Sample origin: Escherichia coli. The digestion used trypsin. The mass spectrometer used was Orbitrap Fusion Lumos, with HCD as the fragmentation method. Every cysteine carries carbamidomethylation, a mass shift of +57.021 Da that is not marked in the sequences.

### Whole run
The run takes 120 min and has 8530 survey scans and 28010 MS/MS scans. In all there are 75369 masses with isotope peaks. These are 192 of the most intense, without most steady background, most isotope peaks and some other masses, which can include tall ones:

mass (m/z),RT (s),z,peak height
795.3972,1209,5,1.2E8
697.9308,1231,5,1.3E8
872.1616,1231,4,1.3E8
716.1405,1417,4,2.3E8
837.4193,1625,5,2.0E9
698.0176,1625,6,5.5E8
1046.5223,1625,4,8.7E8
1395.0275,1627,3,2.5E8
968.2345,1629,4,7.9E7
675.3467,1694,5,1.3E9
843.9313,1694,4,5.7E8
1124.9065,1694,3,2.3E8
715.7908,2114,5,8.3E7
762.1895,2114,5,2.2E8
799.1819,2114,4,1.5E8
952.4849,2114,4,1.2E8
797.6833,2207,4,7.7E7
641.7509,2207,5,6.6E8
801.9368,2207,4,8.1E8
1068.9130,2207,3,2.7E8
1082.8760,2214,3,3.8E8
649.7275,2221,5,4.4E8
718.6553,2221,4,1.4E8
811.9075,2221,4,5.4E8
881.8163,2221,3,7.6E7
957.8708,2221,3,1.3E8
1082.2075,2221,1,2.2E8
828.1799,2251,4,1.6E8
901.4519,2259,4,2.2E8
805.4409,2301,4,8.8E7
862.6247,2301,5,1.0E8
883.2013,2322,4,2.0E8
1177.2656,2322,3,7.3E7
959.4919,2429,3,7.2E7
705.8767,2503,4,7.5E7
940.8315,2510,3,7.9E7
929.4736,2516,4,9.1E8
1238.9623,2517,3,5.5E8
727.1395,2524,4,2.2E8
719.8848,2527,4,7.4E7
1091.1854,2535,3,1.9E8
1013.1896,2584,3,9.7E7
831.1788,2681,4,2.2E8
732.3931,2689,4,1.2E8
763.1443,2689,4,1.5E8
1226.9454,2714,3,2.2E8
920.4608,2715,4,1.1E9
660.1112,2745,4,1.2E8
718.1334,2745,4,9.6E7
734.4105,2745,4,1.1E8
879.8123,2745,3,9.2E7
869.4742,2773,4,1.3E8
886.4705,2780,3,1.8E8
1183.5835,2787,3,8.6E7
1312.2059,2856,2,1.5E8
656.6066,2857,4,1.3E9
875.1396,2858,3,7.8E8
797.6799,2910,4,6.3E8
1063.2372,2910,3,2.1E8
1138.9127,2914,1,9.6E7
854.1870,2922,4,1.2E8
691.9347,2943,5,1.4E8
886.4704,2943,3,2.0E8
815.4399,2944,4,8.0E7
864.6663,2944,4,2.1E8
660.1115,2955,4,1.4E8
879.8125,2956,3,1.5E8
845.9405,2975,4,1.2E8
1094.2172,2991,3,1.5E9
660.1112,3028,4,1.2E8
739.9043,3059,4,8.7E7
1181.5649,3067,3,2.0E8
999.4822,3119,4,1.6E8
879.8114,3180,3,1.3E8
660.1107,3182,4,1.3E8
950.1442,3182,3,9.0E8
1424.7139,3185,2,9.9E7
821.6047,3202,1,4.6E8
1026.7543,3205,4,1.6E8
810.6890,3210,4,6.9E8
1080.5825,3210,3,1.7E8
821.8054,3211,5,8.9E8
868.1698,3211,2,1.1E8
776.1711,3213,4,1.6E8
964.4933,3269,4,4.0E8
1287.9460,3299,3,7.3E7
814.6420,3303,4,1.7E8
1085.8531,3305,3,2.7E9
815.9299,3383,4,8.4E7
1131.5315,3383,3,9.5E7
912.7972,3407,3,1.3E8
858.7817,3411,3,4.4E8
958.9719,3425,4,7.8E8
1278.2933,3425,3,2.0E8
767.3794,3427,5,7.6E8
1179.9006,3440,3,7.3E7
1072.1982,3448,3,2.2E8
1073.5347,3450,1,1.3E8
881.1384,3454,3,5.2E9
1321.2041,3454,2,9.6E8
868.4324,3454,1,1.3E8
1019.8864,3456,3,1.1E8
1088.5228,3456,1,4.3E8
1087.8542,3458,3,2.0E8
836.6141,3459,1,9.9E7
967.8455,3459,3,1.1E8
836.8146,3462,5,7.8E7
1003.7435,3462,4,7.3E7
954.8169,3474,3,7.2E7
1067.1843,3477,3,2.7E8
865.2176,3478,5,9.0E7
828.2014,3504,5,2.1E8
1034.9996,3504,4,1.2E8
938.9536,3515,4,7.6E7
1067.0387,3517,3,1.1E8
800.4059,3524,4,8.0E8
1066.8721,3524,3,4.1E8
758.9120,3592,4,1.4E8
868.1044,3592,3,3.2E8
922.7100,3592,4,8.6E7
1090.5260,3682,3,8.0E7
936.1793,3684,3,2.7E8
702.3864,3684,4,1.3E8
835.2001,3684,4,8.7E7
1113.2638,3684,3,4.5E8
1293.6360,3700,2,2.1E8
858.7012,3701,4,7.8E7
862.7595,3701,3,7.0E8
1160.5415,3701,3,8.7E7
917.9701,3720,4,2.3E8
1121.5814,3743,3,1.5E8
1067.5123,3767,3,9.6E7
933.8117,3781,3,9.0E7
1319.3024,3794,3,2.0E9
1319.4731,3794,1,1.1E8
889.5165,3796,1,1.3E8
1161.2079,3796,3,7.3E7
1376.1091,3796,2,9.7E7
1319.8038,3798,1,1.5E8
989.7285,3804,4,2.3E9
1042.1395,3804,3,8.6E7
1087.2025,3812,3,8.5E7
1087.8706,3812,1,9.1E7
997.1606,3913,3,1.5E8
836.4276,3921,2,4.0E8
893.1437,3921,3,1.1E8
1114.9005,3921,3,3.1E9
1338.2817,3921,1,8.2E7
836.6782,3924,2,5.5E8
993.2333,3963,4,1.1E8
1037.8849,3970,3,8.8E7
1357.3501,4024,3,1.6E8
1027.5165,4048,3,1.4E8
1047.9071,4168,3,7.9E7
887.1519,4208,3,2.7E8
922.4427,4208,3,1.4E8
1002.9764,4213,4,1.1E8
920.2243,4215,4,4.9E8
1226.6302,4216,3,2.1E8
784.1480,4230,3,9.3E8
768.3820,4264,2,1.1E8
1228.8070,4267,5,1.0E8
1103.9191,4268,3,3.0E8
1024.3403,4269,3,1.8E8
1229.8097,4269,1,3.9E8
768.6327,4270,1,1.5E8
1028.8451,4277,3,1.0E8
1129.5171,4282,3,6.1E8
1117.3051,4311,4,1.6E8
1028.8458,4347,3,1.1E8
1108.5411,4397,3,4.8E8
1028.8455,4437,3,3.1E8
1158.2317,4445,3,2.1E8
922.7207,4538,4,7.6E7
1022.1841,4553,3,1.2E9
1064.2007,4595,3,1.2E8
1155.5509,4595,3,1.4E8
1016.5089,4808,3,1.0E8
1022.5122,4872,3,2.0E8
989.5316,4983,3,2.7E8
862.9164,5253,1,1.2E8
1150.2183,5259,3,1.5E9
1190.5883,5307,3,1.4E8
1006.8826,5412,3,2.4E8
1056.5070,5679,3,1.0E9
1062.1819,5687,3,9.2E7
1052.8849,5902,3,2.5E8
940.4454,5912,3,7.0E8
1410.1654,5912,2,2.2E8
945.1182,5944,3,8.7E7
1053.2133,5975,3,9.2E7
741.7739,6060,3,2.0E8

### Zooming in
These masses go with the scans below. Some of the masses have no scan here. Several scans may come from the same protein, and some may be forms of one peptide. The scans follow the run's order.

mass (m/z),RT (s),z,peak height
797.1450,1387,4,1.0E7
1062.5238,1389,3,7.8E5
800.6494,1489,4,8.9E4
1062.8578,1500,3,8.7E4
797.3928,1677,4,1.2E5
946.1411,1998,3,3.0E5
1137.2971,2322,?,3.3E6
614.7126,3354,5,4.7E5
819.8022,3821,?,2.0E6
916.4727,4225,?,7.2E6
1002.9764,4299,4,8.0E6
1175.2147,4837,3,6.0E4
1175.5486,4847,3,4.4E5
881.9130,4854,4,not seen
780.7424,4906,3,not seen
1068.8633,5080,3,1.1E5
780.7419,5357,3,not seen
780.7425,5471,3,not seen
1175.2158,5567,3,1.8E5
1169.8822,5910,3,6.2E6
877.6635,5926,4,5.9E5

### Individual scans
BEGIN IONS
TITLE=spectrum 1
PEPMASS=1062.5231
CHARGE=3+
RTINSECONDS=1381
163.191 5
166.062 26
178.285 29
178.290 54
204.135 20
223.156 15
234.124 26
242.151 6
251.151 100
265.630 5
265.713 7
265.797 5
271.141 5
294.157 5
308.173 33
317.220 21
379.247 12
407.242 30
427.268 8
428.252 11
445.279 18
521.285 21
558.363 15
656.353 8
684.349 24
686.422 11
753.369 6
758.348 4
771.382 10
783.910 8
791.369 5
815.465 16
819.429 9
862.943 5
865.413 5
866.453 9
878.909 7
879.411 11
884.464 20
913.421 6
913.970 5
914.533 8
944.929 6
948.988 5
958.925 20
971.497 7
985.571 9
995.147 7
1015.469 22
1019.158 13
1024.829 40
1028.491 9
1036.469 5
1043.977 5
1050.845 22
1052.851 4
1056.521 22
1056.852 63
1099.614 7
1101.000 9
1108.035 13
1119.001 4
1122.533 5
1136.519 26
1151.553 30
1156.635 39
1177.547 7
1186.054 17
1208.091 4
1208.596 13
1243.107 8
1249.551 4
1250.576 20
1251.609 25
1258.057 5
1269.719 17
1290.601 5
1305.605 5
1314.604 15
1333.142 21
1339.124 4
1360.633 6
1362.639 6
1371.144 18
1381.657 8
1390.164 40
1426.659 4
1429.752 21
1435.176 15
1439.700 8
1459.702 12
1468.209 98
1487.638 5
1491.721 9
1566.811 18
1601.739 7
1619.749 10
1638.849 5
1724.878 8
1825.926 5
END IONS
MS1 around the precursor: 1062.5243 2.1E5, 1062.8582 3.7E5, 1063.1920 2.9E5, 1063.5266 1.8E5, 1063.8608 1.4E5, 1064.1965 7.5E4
Proposed peptide: IHGVNYSISSACATSAHCIGNAVEQIQLGK (0.99)
Source protein: 3-oxoacyl-[acyl-carrier-protein] synthase 1 (fabB, P0A953)
Fragment annotation: [(251.151, "b2"), (1468.209, "y28++"), (1056.852, "p-NH3+++"), (1390.164, "y26++"), (1024.829, "y29+++"), (1156.635, "y11"), (308.173, "b3"), (1151.553, "y22++"), (407.242, "b4"), (1136.519, "b22++"), (1251.609, "y24++"), (684.349, "b6"), (1056.521, "p-H2O+++"), (1015.469, "b19++"), (317.220, "y3"), (1333.142, "y25++"), (521.285, "b5"), (1429.752, "y13"), (1250.576, "b24++"), (204.135, "y2"), (884.464, "b8"), (958.925, "b18++"), (1371.144, "b26++"), (445.279, "y4"), (1566.811, "y14"), (1269.719, "y12"), (1186.054, "b23++"), (815.465, "y7"), (1314.604, "b25++"), (223.156, "a2"), (1435.176, "b27++"), (558.363, "y5"), (1108.035, "y21++"), (1459.702, "y28-NH3++"), (379.247, "a4"), (686.422, "y6"), (428.252, "y4-NH3"), (879.411, "b17++ iso1"), (1619.749, "b16"), (771.382, "b7"), (985.571, "y9"), (866.453, "b8-H2O"), (1491.721, "b28++"), (1101.000, "b21++"), (819.429, "y15++"), (783.910, "y14++"), (1439.700, "y27++"), (1243.107, "y24-NH3++"), (914.533, "y8"), (1724.878, "y16"), (656.353, "a6"), (1381.657, "y26-NH3++"), (427.268, "y4-H2O"), (1099.614, "y10"), (1601.739, "b16-H2O"), (971.497, "b9"), (878.909, "b17++"), (1177.547, "b23-NH3++"), (1362.639, "b26-NH3++"), (753.369, "b7-H2O"), (1360.633, "b13"), (242.151, "QI internal"), (1043.977, "b20++"), (862.943, "y16++"), (271.141, "GVN internal"), (948.988, "y18++"), (1305.605, "b25-H2O++"), (1825.926, "y17"), (294.157, "HGV internal"), (1208.091, "y23++"), (1426.659, "b27-NH3++")]

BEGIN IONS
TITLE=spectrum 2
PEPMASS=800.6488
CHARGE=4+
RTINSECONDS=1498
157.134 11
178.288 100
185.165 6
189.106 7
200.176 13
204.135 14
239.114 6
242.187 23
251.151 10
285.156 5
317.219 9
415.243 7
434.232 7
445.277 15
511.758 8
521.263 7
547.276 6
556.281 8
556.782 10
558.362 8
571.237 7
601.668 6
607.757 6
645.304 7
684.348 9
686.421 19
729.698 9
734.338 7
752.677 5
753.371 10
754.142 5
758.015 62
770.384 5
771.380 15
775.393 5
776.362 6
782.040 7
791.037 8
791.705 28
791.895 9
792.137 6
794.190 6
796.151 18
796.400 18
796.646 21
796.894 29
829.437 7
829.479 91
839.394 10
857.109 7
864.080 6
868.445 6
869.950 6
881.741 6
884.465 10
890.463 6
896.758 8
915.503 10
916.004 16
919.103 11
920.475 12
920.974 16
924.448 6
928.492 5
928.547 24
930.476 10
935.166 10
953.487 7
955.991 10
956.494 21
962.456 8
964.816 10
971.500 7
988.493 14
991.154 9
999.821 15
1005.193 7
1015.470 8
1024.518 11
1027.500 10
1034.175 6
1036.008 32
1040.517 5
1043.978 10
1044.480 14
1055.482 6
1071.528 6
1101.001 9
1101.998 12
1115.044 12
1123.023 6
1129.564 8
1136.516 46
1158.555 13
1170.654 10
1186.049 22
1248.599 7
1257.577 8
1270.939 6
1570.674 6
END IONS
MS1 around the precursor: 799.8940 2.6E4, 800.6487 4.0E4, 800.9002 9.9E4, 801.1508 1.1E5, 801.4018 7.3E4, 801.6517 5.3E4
Compared with scan 1, this peptide measures about 14.02 Da heavier. The peaks in common include that scan's b21++, b22++, b23++, y2, y3, y4, y5 and y6. Shifted by that mass, divided by the ion's charge: scan 1's b24++ to 1257.577, y7 to 829.479, y8 to 928.547, y11 to 1170.654, y16++ to 869.950.
Proposed peptide: IHGVNYSISSACATSAHCIGNAVE(me)QIQLGK (0.90)
Source protein: 3-oxoacyl-[acyl-carrier-protein] synthase 1 (fabB, P0A953)
Fragment annotation: [(829.479, "y7"), (758.015, "b22+++"), (1136.516, "b22++"), (1036.008, "y19++"), (796.894, "p-H2O++++ iso3"), (928.547, "y8"), (1186.049, "b23++"), (956.494, "y18++ iso1"), (796.646, "p-H2O++++ iso2"), (686.421, "y6"), (796.400, "p-H2O++++ iso1"), (796.151, "p-H2O++++"), (920.974, "y17++ iso1"), (771.380, "b7"), (445.277, "y4"), (204.135, "y2"), (1044.480, "b20++ iso1"), (1158.555, "y22++"), (920.475, "y17++"), (1115.044, "y21++"), (919.103, "b26+++"), (884.465, "b8"), (955.991, "y18++"), (251.151, "b2"), (1027.500, "y19-NH3++"), (556.782, "b11-H2O++ iso1"), (1170.654, "y11"), (753.371, "b7-H2O"), (1043.978, "b20++"), (1101.001, "b21++"), (684.348, "b6"), (317.219, "y3"), (558.362, "y5"), (791.037, "b23+++"), (556.281, "b11-H2O++"), (1129.564, "b11"), (1257.577, "b24++"), (1015.470, "b19++"), (645.304, "b12++"), (971.500, "b9"), (415.243, "y7++"), (953.487, "b9-H2O"), (734.338, "b21+++"), (869.950, "y16++"), (1071.528, "y20++"), (285.156, "IGN internal"), (1040.517, "b10-H2O")]

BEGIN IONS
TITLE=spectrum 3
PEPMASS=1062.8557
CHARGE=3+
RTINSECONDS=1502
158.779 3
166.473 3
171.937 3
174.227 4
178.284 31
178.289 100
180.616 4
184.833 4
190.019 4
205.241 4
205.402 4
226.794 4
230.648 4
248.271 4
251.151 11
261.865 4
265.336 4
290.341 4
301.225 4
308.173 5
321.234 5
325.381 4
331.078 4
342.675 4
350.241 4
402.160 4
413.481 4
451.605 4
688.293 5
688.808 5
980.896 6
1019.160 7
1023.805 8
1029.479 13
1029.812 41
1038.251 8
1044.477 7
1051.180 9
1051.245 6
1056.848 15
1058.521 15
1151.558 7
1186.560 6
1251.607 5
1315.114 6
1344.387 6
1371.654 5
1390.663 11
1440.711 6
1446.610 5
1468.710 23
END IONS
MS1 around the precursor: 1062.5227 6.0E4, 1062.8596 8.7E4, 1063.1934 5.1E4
Proposed peptide: IHGVN(deam)YSISSACATSAHCIGNAVEQIQLGK (0.35)
Source protein: 3-oxoacyl-[acyl-carrier-protein] synthase 1 (fabB, P0A953), if the peptide is right
Fragment annotation: [(1468.710, "y28++"), (1056.848, "p-H2O+++"), (251.151, "b2"), (1390.663, "y26++"), (1044.477, "b20++"), (1151.558, "y22++"), (1186.560, "b23++"), (1315.114, "b25++"), (1251.607, "y24++"), (1371.654, "b26++"), (308.173, "b3")]

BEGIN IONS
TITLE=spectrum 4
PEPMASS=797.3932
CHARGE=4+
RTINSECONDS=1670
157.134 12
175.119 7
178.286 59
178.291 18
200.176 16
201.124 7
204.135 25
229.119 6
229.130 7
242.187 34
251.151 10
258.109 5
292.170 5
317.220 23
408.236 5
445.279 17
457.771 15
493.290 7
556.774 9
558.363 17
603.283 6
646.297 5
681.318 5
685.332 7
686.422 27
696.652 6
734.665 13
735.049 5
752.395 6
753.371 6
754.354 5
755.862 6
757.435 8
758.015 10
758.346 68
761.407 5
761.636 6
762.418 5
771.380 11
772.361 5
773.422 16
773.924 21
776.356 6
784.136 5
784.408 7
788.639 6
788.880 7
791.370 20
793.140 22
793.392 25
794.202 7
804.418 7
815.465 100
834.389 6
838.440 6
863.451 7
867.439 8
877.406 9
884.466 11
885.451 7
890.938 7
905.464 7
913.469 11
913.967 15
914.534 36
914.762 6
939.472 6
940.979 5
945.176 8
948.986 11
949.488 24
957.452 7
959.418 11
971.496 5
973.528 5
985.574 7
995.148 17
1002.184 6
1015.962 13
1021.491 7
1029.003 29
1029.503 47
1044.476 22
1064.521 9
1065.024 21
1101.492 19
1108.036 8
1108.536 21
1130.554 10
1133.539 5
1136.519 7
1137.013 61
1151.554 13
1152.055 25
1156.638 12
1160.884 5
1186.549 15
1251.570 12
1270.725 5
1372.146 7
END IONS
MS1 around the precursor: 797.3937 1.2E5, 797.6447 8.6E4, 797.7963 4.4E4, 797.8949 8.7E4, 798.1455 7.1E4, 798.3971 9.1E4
Against scan 1, this peptide measures about 1.00 Da heavier. Recurring here: scan 1's y6, y7, y8, y9, y11, y18++, y21++ and y22++. Moved by the same mass, divided by the ion's charge: that scan's b6 to 685.332, b7 to 772.361, b8 to 885.451, b18++ to 959.418, b19++ to 1015.962.
Proposed peptide: IHGVN(deam)YSISSACATSAHCIGNAVEQIQLGK (0.90)
Source protein: 3-oxoacyl-[acyl-carrier-protein] synthase 1 (fabB, P0A953)
Fragment annotation: [(815.465, "y7"), (758.346, "b22+++"), (1137.013, "b22++"), (1029.503, "y19++ iso1"), (914.534, "y8"), (1029.003, "y19++"), (686.422, "y6"), (1152.055, "y22++ iso1"), (204.135, "y2"), (793.392, "p-NH3++++ iso1"), (317.220, "y3"), (793.140, "p-NH3++++"), (1044.476, "b20++"), (1065.024, "y20++ iso1"), (791.370, "b23+++"), (1101.492, "b21++"), (995.148, "b28+++"), (558.363, "y5"), (445.279, "y4"), (913.967, "y17++ iso1"), (457.771, "y8++"), (1186.549, "b23++"), (1015.962, "b19++"), (1151.554, "y22++"), (734.665, "b21+++"), (1156.638, "y11"), (913.469, "y17++"), (959.418, "b18++"), (948.986, "y18++"), (251.151, "b2"), (1130.554, "b11"), (1064.521, "y20++"), (556.774, "b11-H2O++"), (1108.036, "y21++"), (867.439, "b8-H2O"), (985.574, "y9"), (957.452, "b27+++"), (201.124, "SI internal"), (685.332, "b6"), (885.451, "b8"), (493.290, "y9++"), (229.119, "VE internal"), (834.389, "b24+++"), (914.762, "b26+++"), (696.652, "b20+++"), (772.361, "b7"), (258.109, "EQ internal"), (754.354, "b7-H2O"), (408.236, "y7++"), (681.318, "b13++")]

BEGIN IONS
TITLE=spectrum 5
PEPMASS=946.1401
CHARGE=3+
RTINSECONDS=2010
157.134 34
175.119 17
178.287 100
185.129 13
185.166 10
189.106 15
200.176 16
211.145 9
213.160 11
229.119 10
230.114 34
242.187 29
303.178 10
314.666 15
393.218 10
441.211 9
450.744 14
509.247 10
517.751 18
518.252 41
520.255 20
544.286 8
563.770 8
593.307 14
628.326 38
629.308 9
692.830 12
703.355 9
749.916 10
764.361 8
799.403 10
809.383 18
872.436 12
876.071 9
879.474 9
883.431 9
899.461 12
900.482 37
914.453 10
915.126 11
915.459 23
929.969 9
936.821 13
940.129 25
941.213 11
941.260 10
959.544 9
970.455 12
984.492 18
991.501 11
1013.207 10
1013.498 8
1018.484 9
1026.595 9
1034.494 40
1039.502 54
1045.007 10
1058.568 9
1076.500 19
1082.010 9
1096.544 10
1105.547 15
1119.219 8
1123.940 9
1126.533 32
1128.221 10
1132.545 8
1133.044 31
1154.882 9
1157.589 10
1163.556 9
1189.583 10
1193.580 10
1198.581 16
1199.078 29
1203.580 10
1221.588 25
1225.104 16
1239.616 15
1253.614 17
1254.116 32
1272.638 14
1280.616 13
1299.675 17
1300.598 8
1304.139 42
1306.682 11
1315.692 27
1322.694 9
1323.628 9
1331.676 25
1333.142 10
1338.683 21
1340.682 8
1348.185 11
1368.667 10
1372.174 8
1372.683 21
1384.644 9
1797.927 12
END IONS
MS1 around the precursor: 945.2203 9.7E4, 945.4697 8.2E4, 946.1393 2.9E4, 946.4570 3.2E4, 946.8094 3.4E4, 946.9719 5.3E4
Proposed peptide: EALEKAEE(me)AGVDLVEISPNAEPPVCR (0.10); else EALEKAE(me)EAGVDLVEISPNAEPPVCR (0.10); else E(me)ALEKAEEAGVDLVEISPNAEPPVCR (0.10); else EALE(me)KAEEAGVDLVEISPNAEPPVCR (0.10)
Same sequence; the site is what is uncertain.
Source protein: Translation initiation factor IF-3 (infC, P0A709), if the peptide is right
Fragment annotation under the best match: [(1039.502, "y9"), (628.326, "y5"), (1126.533, "y10"), (1254.116, "y23-NH3++ iso1"), (520.255, "y9++"), (1253.614, "y23-NH3++"), (175.119, "y1"), (314.666, "y5++"), (1239.616, "y11"), (1797.927, "b17"), (899.461, "b17++"), (914.453, "b8"), (1368.667, "y12"), (1193.580, "b23-NH3++"), (799.403, "b15++"), (1096.544, "b21-NH3++"), (563.770, "y10++")]

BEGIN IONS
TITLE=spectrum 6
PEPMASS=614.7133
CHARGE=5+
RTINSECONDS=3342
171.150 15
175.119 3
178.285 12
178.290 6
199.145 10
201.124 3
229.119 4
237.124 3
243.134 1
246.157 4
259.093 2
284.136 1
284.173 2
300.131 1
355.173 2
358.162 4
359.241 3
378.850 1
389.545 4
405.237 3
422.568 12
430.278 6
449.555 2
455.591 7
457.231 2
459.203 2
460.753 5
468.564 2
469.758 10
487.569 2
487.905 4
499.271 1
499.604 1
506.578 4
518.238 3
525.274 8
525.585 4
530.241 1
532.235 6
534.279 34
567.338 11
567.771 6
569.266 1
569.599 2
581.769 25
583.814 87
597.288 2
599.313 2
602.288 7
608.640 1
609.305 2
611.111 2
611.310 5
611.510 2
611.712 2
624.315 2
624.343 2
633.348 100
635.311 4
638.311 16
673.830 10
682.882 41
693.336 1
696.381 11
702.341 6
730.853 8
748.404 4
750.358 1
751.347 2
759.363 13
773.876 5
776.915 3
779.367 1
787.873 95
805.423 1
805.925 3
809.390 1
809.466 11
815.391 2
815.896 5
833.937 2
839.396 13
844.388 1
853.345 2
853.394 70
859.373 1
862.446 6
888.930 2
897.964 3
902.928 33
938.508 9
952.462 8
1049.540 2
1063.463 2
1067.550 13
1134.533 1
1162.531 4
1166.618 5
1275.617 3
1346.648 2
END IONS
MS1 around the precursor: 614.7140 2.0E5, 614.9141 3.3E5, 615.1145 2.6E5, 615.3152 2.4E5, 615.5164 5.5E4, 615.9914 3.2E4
Proposed peptide: TYDAHRDGFVIAGGGGMVVVEELEHALAR (0.99)
Source protein: 3-oxoacyl-[acyl-carrier-protein] synthase 1 (fabB, P0A953)
Fragment annotation: [(633.348, "y11++"), (787.873, "b16++"), (583.814, "y10++"), (853.394, "b17++"), (682.882, "y12++"), (534.279, "y9++"), (902.928, "b18++"), (581.769, "b10++"), (638.311, "b11++"), (171.150, "VV-CO internal"), (1067.550, "y9"), (759.363, "b15++"), (422.568, "y11+++"), (809.466, "y7"), (567.338, "y5"), (696.381, "y6"), (673.830, "b12++"), (469.758, "y8++"), (199.145, "VV internal"), (938.508, "y8"), (525.274, "y9-H2O++"), (730.853, "b14++"), (952.462, "b19++"), (602.288, "b18+++"), (455.591, "y12+++"), (430.278, "y4"), (532.235, "b9++"), (862.446, "y17++"), (702.341, "b13++"), (460.753, "y8-H2O++"), (1166.618, "y10"), (611.310, "p-NH3^5"), (229.119, "VE internal"), (1162.531, "b10"), (358.162, "VEE internal"), (525.585, "b16+++"), (506.578, "b15+++"), (748.404, "y13++"), (246.157, "y2"), (389.545, "y10+++"), (635.311, "b19+++"), (1275.617, "b11"), (201.124, "VE-CO internal"), (405.237, "y7++"), (175.119, "y1"), (359.241, "y3"), (237.124, "a2"), (897.964, "y18++"), (776.915, "y14++"), (449.555, "b12+++"), (457.231, "VVEE internal"), (284.173, "y5++"), (624.343, "y11-H2O++"), (468.564, "b13+++"), (611.510, "p-NH3^5 iso1"), (1063.463, "b9"), (569.599, "b17+++ iso1"), (259.093, "EE internal"), (487.569, "b14+++"), (1049.540, "y9-H2O"), (611.712, "p-NH3^5 iso2"), (611.111, "p-H2O^5"), (1346.648, "b12"), (833.937, "y16++"), (859.373, "b7"), (569.266, "b17+++"), (499.604, "y13+++ iso1"), (499.271, "y13+++"), (243.134, "EL internal"), (693.336, "b13-H2O++"), (805.423, "y15++"), (779.367, "b16-NH3++"), (1134.533, "a10"), (844.388, "b17-H2O++"), (750.358, "b15-H2O++")]

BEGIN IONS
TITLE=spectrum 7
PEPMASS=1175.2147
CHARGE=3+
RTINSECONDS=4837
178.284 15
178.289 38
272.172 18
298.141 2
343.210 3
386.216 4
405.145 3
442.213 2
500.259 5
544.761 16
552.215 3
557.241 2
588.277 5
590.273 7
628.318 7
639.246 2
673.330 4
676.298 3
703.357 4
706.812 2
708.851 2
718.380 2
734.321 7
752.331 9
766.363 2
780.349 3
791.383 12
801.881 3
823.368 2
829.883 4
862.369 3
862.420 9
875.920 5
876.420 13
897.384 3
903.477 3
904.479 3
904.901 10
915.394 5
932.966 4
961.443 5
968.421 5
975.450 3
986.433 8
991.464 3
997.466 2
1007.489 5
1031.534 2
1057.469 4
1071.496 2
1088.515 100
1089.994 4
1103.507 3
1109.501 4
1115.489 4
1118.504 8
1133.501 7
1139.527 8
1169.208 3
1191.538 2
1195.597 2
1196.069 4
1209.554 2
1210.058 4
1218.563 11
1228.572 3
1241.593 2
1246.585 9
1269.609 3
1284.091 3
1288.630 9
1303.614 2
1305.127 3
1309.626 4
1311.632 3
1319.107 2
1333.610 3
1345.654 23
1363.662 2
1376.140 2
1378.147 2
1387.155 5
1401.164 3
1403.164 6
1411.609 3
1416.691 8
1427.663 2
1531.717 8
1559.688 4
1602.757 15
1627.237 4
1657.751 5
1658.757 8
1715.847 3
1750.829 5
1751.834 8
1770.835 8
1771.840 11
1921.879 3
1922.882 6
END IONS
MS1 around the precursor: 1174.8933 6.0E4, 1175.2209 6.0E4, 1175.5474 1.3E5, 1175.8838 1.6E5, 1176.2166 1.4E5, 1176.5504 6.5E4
Proposed peptide: FMSDASIYAFLSM(ox)EQAIADAGLSPEAYQNNPR (0.99)
Source protein: 3-oxoacyl-[acyl-carrier-protein] synthase 1 (fabB, P0A953)
Fragment annotation: [(1088.515, "y9"), (1345.654, "y12"), (272.172, "y2"), (544.761, "y9++"), (1602.757, "y15"), (791.383, "y6"), (1288.630, "y11"), (752.331, "b7"), (862.420, "y7"), (1246.585, "b11"), (1531.717, "y14"), (1139.527, "y21++"), (986.433, "b9"), (1416.691, "y13"), (628.318, "y5"), (734.321, "b7-H2O"), (1133.501, "b10"), (1922.882, "b17 iso1"), (588.277, "y10++"), (915.394, "b8"), (500.259, "y4"), (968.421, "b9-H2O"), (1115.489, "b10-H2O"), (386.216, "y3"), (1196.069, "y22++"), (673.330, "y12++"), (1921.879, "b17"), (1333.610, "b12"), (1715.847, "y16"), (1305.127, "y24++"), (801.881, "y15++"), (897.384, "b8-H2O"), (991.464, "y8"), (1228.572, "b11-H2O"), (1169.208, "p-H2O+++"), (552.215, "b5"), (1269.609, "y23++"), (405.145, "M(ox)EQ internal"), (766.363, "y14++"), (708.851, "y13++"), (1071.496, "y9-NH3"), (1378.147, "y25-NH3++"), (298.141, "PEA internal"), (639.246, "b6")]

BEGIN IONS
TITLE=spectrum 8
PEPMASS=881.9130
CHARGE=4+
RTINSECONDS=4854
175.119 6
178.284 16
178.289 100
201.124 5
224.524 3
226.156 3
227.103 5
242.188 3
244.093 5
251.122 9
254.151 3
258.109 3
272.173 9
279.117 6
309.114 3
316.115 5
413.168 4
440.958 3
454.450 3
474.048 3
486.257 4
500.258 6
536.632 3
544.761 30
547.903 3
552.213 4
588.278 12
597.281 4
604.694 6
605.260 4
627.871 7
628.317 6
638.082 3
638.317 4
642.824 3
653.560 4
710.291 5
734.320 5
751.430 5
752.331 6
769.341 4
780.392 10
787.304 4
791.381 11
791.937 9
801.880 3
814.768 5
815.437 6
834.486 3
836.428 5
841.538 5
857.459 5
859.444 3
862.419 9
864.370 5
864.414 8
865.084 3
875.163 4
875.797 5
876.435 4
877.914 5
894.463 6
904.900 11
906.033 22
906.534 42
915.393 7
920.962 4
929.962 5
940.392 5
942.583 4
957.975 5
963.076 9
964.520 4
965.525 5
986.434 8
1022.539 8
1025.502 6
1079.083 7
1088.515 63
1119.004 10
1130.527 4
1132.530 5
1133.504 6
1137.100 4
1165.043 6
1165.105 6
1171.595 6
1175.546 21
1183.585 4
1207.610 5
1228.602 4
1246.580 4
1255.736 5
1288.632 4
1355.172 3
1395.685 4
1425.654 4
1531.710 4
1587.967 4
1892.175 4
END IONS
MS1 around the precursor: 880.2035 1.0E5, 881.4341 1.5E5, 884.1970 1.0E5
Proposed peptide: FMSDASIYAFLSM(ox)EQAIADAGLSPEAYQNNPR at M+1 (0.99)
Source protein: 3-oxoacyl-[acyl-carrier-protein] synthase 1 (fabB, P0A953)
Fragment annotation: [(1088.515, "y9"), (544.761, "y9++"), (1175.546, "y10"), (588.278, "y10++"), (791.381, "y6"), (862.419, "y7"), (272.173, "y2"), (251.122, "a2"), (986.434, "b9"), (915.393, "b8"), (175.119, "y1"), (752.331, "b7"), (279.117, "b2"), (1133.504, "b10"), (500.258, "y4"), (628.317, "y5"), (244.093, "DAG internal"), (734.320, "b7-H2O"), (957.975, "y18++"), (1246.580, "b11"), (1531.710, "y14"), (1130.527, "y21-H2O++"), (1288.632, "y11"), (552.213, "b5"), (801.880, "y15++"), (258.109, "ADA internal")]

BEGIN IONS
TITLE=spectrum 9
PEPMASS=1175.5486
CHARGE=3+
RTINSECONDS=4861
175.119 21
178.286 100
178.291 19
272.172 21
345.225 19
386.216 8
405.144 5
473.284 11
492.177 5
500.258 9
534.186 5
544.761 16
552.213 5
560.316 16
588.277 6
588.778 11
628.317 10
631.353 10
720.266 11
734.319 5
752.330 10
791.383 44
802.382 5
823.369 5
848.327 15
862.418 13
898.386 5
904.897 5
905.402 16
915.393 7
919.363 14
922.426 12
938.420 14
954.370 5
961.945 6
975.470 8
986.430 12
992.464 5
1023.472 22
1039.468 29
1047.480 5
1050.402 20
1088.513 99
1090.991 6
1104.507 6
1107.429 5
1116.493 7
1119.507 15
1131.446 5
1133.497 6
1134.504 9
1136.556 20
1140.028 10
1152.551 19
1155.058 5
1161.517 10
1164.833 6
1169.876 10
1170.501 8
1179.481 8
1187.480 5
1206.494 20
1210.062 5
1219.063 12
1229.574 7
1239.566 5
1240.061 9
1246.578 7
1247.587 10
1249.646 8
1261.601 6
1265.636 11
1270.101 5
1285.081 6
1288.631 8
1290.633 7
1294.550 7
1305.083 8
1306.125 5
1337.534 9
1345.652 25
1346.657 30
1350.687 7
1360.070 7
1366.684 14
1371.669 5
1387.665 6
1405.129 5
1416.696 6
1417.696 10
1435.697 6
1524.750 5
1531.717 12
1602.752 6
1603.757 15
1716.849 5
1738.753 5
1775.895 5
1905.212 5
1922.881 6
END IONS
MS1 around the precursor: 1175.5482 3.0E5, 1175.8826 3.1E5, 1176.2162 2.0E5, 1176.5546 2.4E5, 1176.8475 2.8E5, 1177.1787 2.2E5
Proposed peptide: FMSDASIYAFLSM(ox)EQAIADAGLSPEAYQNNPR at M+1 (0.85)
Source protein: 3-oxoacyl-[acyl-carrier-protein] synthase 1 (fabB, P0A953)
Fragment annotation: [(1088.513, "y9"), (791.383, "y6"), (1346.657, "y12 iso1"), (1345.652, "y12"), (175.119, "y1"), (272.172, "y2"), (544.761, "y9++"), (1603.757, "y15 iso1"), (862.418, "y7"), (1531.717, "y14"), (986.430, "b9"), (588.778, "y10++ iso1"), (1417.696, "y13 iso1"), (1247.587, "b11 iso1"), (628.317, "y5"), (752.330, "b7"), (500.258, "y4"), (1134.504, "b10 iso1"), (1288.631, "y11"), (386.216, "y3"), (1246.578, "b11"), (915.393, "b8"), (588.277, "y10++"), (1602.752, "y15"), (1133.497, "b10"), (1416.696, "y13"), (552.213, "b5"), (492.177, "SM(ox)EQ internal"), (734.319, "b7-H2O"), (405.144, "M(ox)EQ internal")]

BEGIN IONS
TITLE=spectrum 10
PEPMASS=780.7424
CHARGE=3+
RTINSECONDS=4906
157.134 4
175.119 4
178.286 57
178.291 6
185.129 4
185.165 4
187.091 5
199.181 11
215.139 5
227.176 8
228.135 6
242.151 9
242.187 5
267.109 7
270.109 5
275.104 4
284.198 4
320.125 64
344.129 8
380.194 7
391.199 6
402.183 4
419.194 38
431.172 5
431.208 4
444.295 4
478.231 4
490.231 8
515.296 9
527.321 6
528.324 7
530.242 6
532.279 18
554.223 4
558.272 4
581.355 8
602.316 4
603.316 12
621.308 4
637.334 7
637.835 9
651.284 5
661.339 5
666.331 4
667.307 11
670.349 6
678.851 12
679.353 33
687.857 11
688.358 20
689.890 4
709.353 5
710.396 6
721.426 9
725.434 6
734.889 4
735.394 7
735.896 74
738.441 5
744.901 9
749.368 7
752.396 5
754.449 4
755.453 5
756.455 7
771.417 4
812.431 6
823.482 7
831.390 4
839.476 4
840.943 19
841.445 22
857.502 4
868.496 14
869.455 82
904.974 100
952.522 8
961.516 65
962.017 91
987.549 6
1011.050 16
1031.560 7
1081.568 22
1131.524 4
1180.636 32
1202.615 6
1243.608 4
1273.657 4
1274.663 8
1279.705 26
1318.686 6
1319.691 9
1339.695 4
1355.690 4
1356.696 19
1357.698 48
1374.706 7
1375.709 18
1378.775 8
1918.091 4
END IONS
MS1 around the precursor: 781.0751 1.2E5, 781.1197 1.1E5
Proposed peptide: DGFVIAGGGGMVVVEELEHALAR(me) (0.40); else DGFVIAGGGGMVVVEELE(me)HALAR (0.10)
Same sequence; the site is what is uncertain.
Source protein: 3-oxoacyl-[acyl-carrier-protein] synthase 1 (fabB, P0A953), if the peptide is right
Fragment annotation under the best match: [(904.974, "y18++"), (962.017, "y19++ iso1"), (869.455, "y17++"), (961.516, "y19++"), (320.125, "b3"), (419.194, "b4"), (1180.636, "y10"), (1279.705, "y11"), (1081.568, "y9"), (841.445, "y16++ iso1"), (840.943, "y16++"), (532.279, "b5"), (1011.050, "y20++"), (603.316, "b6"), (242.151, "IAG internal"), (1378.775, "y12"), (952.522, "y8"), (581.355, "y5"), (823.482, "y7"), (267.109, "EH internal"), (380.194, "LEH internal"), (391.199, "a4"), (812.431, "y15++"), (710.396, "y6"), (689.890, "y12++"), (444.295, "y4"), (157.134, "IA-CO internal"), (185.129, "IA internal"), (284.198, "VIA internal")]

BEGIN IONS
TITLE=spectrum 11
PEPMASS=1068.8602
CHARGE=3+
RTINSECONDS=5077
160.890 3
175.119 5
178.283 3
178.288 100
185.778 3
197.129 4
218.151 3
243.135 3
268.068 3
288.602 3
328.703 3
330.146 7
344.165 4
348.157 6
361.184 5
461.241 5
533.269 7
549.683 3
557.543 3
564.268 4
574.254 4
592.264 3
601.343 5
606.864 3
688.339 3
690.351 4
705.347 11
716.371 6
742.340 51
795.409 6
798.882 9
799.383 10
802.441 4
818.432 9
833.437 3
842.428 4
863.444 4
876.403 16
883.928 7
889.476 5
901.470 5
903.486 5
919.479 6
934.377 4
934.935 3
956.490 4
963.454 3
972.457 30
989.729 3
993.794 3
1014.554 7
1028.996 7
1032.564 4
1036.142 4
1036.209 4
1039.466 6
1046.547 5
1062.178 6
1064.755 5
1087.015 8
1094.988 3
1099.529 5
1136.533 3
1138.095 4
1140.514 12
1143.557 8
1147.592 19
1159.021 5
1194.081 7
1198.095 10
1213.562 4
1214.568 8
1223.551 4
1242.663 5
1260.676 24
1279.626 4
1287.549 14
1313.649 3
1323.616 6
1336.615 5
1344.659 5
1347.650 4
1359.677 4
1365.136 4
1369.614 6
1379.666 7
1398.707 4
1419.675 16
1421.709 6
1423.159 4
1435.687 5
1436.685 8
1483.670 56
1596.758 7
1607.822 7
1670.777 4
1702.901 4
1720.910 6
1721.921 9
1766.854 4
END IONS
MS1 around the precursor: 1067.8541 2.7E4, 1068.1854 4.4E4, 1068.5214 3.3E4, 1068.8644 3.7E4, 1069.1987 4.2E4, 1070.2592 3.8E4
Proposed peptide: ELEGYLLTLDIPSYLPVM(ox)TYCDNQALR at M+1 (0.99)
Source protein: Oligopeptidase A (prlC, P27298)
Fragment annotation: [(1483.670, "y12"), (742.340, "y12++"), (972.457, "y16++"), (1260.676, "b11"), (1147.592, "b10"), (1419.675, "y12-CH4SO"), (876.403, "y7"), (1287.549, "y10"), (1140.514, "y9"), (705.347, "b6"), (799.383, "y13++ iso1"), (1721.921, "b15 iso1"), (818.432, "b7"), (798.882, "y13++"), (1014.554, "b9-H2O"), (1596.758, "y13"), (330.146, "PSY-H2O internal"), (1028.996, "y17++"), (1607.822, "b14"), (919.479, "b8"), (716.371, "y6"), (1039.466, "y8"), (348.157, "PSY internal"), (1720.910, "b15"), (1242.663, "b11-H2O"), (175.119, "y1"), (461.241, "IPSY internal"), (901.470, "b8-H2O"), (601.343, "y5"), (564.268, "a5"), (1223.551, "y10-CH4SO"), (197.129, "PV internal"), (574.254, "b5-H2O"), (344.165, "PVM(ox) internal"), (1702.901, "b15-H2O"), (1032.564, "b9"), (592.264, "b5"), (963.454, "y16-H2O++"), (243.135, "b2")]

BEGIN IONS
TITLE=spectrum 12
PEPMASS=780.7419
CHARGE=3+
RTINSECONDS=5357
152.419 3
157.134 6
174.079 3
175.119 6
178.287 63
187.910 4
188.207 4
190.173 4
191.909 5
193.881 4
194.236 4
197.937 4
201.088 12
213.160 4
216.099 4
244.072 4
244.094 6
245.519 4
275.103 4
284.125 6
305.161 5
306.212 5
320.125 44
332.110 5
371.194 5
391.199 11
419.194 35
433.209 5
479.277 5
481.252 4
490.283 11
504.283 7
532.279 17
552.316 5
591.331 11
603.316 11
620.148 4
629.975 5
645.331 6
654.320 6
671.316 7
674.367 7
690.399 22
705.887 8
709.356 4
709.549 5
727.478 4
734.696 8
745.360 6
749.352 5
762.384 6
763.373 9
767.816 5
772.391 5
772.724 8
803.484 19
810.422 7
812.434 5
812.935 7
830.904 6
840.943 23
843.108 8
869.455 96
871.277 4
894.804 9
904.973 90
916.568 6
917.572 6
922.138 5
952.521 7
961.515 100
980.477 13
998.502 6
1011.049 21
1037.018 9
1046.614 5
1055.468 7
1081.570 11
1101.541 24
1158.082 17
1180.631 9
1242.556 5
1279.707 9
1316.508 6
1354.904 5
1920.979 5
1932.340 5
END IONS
Proposed peptide: DGFVIAGGGGMVVVEE(me)LEHALAR (0.40); else DGFVIAGGGGMVVVEELE(me)HALAR (0.40)
Same sequence; the site is what is uncertain.
Source protein: 3-oxoacyl-[acyl-carrier-protein] synthase 1 (fabB, P0A953)
Fragment annotation under the best match: [(961.515, "y19++"), (869.455, "y17++"), (904.973, "y18++"), (320.125, "b3"), (419.194, "b4"), (840.943, "y16++"), (1011.049, "y20++"), (532.279, "b5"), (603.316, "b6"), (391.199, "a4"), (1081.570, "y9"), (1279.707, "y11"), (1180.631, "y10"), (674.367, "y20+++"), (504.283, "a5"), (952.521, "y8"), (812.935, "y15++ iso1"), (175.119, "y1"), (812.434, "y15++"), (213.160, "VI internal")]

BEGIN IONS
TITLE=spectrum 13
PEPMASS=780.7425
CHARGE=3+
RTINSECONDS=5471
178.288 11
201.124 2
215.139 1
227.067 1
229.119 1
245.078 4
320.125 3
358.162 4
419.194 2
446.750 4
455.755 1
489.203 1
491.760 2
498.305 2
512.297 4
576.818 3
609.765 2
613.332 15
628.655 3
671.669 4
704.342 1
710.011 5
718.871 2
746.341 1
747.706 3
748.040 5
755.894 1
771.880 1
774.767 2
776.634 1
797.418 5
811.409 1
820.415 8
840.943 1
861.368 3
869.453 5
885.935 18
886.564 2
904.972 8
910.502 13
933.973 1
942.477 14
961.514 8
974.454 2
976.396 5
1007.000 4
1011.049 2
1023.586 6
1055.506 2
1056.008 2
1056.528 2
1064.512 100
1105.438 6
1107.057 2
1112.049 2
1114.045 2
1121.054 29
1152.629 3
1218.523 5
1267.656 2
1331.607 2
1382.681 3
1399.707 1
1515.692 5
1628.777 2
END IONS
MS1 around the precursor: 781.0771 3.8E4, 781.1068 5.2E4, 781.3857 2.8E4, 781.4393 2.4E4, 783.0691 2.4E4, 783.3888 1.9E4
Proposed peptide: DGFVIAGGGGMVVVE(me)ELEHALAR (0.10); else DGFVIAGGGGMVVVEE(me)LEHALAR (0.10); else DGFVIAGGGGMVVVEELE(me)HALAR (0.10)
Same sequence; the site is what is uncertain.
Source protein: 3-oxoacyl-[acyl-carrier-protein] synthase 1 (fabB, P0A953), if the peptide is right
Fragment annotation under the best match: [(961.514, "y19++"), (904.972, "y18++"), (869.453, "y17++"), (320.125, "b3"), (419.194, "b4"), (1011.049, "y20++"), (840.943, "y16++")]

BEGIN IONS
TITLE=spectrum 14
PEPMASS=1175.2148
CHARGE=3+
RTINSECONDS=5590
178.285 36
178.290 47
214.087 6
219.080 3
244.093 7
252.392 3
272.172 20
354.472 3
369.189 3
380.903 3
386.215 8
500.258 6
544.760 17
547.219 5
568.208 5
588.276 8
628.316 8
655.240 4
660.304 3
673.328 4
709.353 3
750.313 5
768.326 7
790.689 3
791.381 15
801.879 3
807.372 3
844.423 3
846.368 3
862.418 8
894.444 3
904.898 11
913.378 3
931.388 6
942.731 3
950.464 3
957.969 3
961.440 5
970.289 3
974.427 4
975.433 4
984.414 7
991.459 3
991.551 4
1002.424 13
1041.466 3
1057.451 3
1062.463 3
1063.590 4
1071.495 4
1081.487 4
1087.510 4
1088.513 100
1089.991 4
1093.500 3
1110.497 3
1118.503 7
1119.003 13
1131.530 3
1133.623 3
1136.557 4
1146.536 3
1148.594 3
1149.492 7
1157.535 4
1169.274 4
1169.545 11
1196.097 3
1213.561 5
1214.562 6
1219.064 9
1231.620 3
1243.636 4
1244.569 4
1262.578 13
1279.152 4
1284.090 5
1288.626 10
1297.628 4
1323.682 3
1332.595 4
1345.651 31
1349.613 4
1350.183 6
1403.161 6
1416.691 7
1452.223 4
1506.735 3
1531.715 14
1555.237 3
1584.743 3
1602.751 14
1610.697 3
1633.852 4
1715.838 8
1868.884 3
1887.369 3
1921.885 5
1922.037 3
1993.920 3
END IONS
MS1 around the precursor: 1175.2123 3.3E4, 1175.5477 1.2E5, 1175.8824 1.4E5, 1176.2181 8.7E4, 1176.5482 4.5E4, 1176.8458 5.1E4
Same precursor as scan 7, but 13 min later. A modification may sit on another residue here, which would move the fragments between the two sites. Recurring here: that scan's y11, y12, y12++, y13, y14, y15, y15++ and y16.
Proposed peptide: FM(ox)SDASIYAFLSMEQAIADAGLSPEAYQNNPR (0.99)
Source protein: 3-oxoacyl-[acyl-carrier-protein] synthase 1 (fabB, P0A953)
Fragment annotation: [(1088.513, "y9"), (1345.651, "y12"), (272.172, "y2"), (544.760, "y9++"), (791.381, "y6"), (1531.715, "y14"), (1602.751, "y15"), (1262.578, "b11"), (1002.424, "b9"), (1169.545, "p-NH3+++"), (1288.626, "y11"), (862.418, "y7"), (386.215, "y3"), (628.316, "y5"), (1715.838, "y16"), (588.276, "y10++"), (244.093, "DAG internal"), (1416.691, "y13"), (768.326, "b7"), (1149.492, "b10"), (984.414, "b9-H2O"), (931.388, "b8"), (500.258, "y4"), (568.208, "b5"), (750.313, "b7-H2O"), (1921.885, "b17"), (1349.613, "b12"), (655.240, "b6"), (975.433, "y8-NH3 iso1"), (974.427, "y8-NH3"), (1071.495, "y9-NH3"), (1244.569, "b11-H2O"), (1157.535, "y10-H2O"), (673.328, "y12++"), (957.969, "y18++"), (801.879, "y15++"), (1131.530, "y21++"), (991.459, "y8"), (913.378, "b8-H2O"), (1584.743, "y15-H2O"), (369.189, "y3-NH3"), (219.080, "SM internal")]

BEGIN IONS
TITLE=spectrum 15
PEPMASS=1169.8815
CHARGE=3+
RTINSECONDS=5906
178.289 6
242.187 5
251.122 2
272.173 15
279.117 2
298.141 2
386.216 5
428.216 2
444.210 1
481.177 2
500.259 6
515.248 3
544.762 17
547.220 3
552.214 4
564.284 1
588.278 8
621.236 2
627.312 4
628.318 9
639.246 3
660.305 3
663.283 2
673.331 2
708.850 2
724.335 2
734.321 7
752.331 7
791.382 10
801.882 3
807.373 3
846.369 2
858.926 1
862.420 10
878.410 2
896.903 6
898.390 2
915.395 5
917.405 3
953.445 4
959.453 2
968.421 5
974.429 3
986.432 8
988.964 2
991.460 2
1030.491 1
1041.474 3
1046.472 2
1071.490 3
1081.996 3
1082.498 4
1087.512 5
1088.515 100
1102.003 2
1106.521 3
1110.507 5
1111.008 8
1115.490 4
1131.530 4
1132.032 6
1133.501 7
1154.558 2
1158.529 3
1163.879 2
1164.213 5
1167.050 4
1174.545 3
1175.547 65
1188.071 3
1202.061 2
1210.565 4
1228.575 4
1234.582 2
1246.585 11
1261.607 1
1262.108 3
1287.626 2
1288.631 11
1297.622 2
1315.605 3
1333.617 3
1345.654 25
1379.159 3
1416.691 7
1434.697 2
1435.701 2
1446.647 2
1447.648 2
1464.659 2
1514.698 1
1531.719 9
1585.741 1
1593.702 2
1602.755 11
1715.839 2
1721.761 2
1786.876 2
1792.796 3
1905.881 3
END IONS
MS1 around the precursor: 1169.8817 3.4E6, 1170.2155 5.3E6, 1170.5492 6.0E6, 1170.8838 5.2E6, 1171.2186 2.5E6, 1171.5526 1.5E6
Against scan 7, the neutral mass is about 16.00 Da lighter. Recurring here: scan 7's y12, y12++, y13, y13++, y14, y15, y15++ and y16. Shifted by that mass, divided by the ion's charge: scan 7's b17 to 1905.881, y21++ to 1131.530, y22++ to 1188.071, y23++ to 1261.607.
Proposed peptide: FMSDASIYAFLSMEQAIADAGLSPEAYQNNPR (0.99)
Source protein: 3-oxoacyl-[acyl-carrier-protein] synthase 1 (fabB, P0A953)
Fragment annotation: [(1088.515, "y9"), (1175.547, "y10"), (1345.654, "y12"), (544.762, "y9++"), (272.173, "y2"), (1602.755, "y15"), (1288.631, "y11"), (1246.585, "b11"), (791.382, "y6"), (862.420, "y7"), (1531.719, "y14"), (628.318, "y5"), (588.278, "y10++"), (986.432, "b9"), (1133.501, "b10"), (1416.691, "y13"), (734.321, "b7-H2O"), (752.331, "b7"), (1132.032, "y21++ iso1"), (500.259, "y4"), (1164.213, "p-NH3+++"), (915.395, "b8"), (968.421, "b9-H2O"), (386.216, "y3"), (1228.575, "b11-H2O"), (1115.490, "b10-H2O"), (552.214, "b5"), (1131.530, "y21++"), (974.429, "y8-NH3"), (801.882, "y15++"), (1158.529, "y10-NH3"), (1333.617, "b12"), (1071.490, "y9-NH3"), (1905.881, "b17"), (1792.796, "b16"), (1188.071, "y22++"), (1315.605, "b12-H2O"), (639.246, "b6"), (1262.108, "y23++ iso1"), (673.331, "y12++"), (1715.839, "y16"), (298.141, "PEA internal"), (251.122, "a2"), (1447.648, "b13-H2O iso1"), (1593.702, "b14"), (708.850, "y13++"), (991.460, "y8"), (279.117, "b2"), (1446.647, "b13-H2O"), (621.236, "b6-H2O"), (1163.879, "p-H2O+++"), (724.335, "a7"), (1786.876, "y17"), (1721.761, "b15"), (1464.659, "b13"), (481.177, "b4"), (1514.698, "y14-NH3"), (1585.741, "y15-NH3"), (1261.607, "y23++")]

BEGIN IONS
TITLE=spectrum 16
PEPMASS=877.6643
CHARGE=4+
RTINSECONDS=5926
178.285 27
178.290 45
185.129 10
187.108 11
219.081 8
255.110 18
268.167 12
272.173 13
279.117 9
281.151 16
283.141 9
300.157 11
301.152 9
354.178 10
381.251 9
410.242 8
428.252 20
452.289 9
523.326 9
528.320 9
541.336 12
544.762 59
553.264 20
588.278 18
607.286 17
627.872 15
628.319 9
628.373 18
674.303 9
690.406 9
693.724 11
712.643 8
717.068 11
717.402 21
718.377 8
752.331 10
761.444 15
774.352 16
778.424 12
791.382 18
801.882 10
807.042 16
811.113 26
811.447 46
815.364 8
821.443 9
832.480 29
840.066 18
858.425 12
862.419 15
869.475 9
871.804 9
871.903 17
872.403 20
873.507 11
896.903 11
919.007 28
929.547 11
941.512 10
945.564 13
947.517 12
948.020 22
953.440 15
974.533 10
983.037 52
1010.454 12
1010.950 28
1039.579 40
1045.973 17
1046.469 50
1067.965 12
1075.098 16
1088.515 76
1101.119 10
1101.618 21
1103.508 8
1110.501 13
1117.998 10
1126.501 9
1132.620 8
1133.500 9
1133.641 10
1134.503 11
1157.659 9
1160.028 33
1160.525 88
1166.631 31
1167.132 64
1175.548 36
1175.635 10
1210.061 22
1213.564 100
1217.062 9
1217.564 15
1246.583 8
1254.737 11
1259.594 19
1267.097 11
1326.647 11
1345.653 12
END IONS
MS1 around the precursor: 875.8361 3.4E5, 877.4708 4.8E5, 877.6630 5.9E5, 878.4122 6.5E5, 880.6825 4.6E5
Same neutral mass as scan 15, at another charge and at about the same time. Recurring here: that scan's y6, y7, y9, y9++, y10, y10++, y12 and y15++.
Proposed peptide: FMSDASIYAFLSMEQAIADAGLSPEAYQNNPR (0.90)
Source protein: 3-oxoacyl-[acyl-carrier-protein] synthase 1 (fabB, P0A953)
Fragment annotation: [(1088.515, "y9"), (544.762, "y9++"), (1175.548, "y10"), (588.278, "y10++"), (791.382, "y6"), (774.352, "y6-NH3"), (862.419, "y7"), (272.173, "y2"), (1345.653, "y12"), (858.425, "y16++"), (1134.503, "b10 iso1"), (752.331, "b7"), (801.882, "y15++"), (1133.500, "b10"), (628.319, "y5"), (279.117, "b2"), (1246.583, "b11")]

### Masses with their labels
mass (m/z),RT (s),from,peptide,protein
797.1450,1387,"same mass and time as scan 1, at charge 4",IHGVNYSISSACATSAHCIGNAVEQIQLGK,fabB
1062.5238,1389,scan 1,IHGVNYSISSACATSAHCIGNAVEQIQLGK,fabB
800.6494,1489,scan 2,IHGVNYSISSACATSAHCIGNAVE(me)QIQLGK,fabB
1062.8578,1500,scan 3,IHGVN(deam)YSISSACATSAHCIGNAVEQIQLGK (only a guess),"fabB, if the peptide is right"
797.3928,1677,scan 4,IHGVN(deam)YSISSACATSAHCIGNAVEQIQLGK,fabB
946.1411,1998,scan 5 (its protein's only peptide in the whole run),EALEKAEE(me)AGVDLVEISPNAEPPVCR (only a guess),"infC, if the peptide is right (rests on one peptide)"
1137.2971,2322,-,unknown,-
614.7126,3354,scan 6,TYDAHRDGFVIAGGGGMVVVEELEHALAR,fabB
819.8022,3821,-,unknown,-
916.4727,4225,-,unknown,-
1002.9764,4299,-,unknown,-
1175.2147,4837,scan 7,FMSDASIYAFLSM(ox)EQAIADAGLSPEAYQNNPR,fabB
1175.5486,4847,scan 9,FMSDASIYAFLSM(ox)EQAIADAGLSPEAYQNNPR at M+1,fabB
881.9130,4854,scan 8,FMSDASIYAFLSM(ox)EQAIADAGLSPEAYQNNPR at M+1,fabB
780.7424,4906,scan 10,DGFVIAGGGGMVVVEELEHALAR(me) (only a guess),"fabB, if the peptide is right"
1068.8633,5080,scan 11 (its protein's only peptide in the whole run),ELEGYLLTLDIPSYLPVM(ox)TYCDNQALR at M+1,prlC (rests on one peptide)
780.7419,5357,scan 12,DGFVIAGGGGMVVVEE(me)LEHALAR (site uncertain),fabB
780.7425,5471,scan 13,DGFVIAGGGGMVVVE(me)ELEHALAR (only a guess),"fabB, if the peptide is right"
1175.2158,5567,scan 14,FM(ox)SDASIYAFLSMEQAIADAGLSPEAYQNNPR,fabB
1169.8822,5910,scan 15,FMSDASIYAFLSMEQAIADAGLSPEAYQNNPR,fabB
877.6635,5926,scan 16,FMSDASIYAFLSMEQAIADAGLSPEAYQNNPR,fabB

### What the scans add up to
- Scans 1, 2, 4, 6, 7, 8, 9, 12, 14, 15 and 16: 4 peptides of 3-oxoacyl-[acyl-carrier-protein] synthase 1 (fabB, P0A953). These scans cover residues 67-98, 152-181 and 221-249 of its 406 residues. Scans 3, 10 and 13 may belong here too.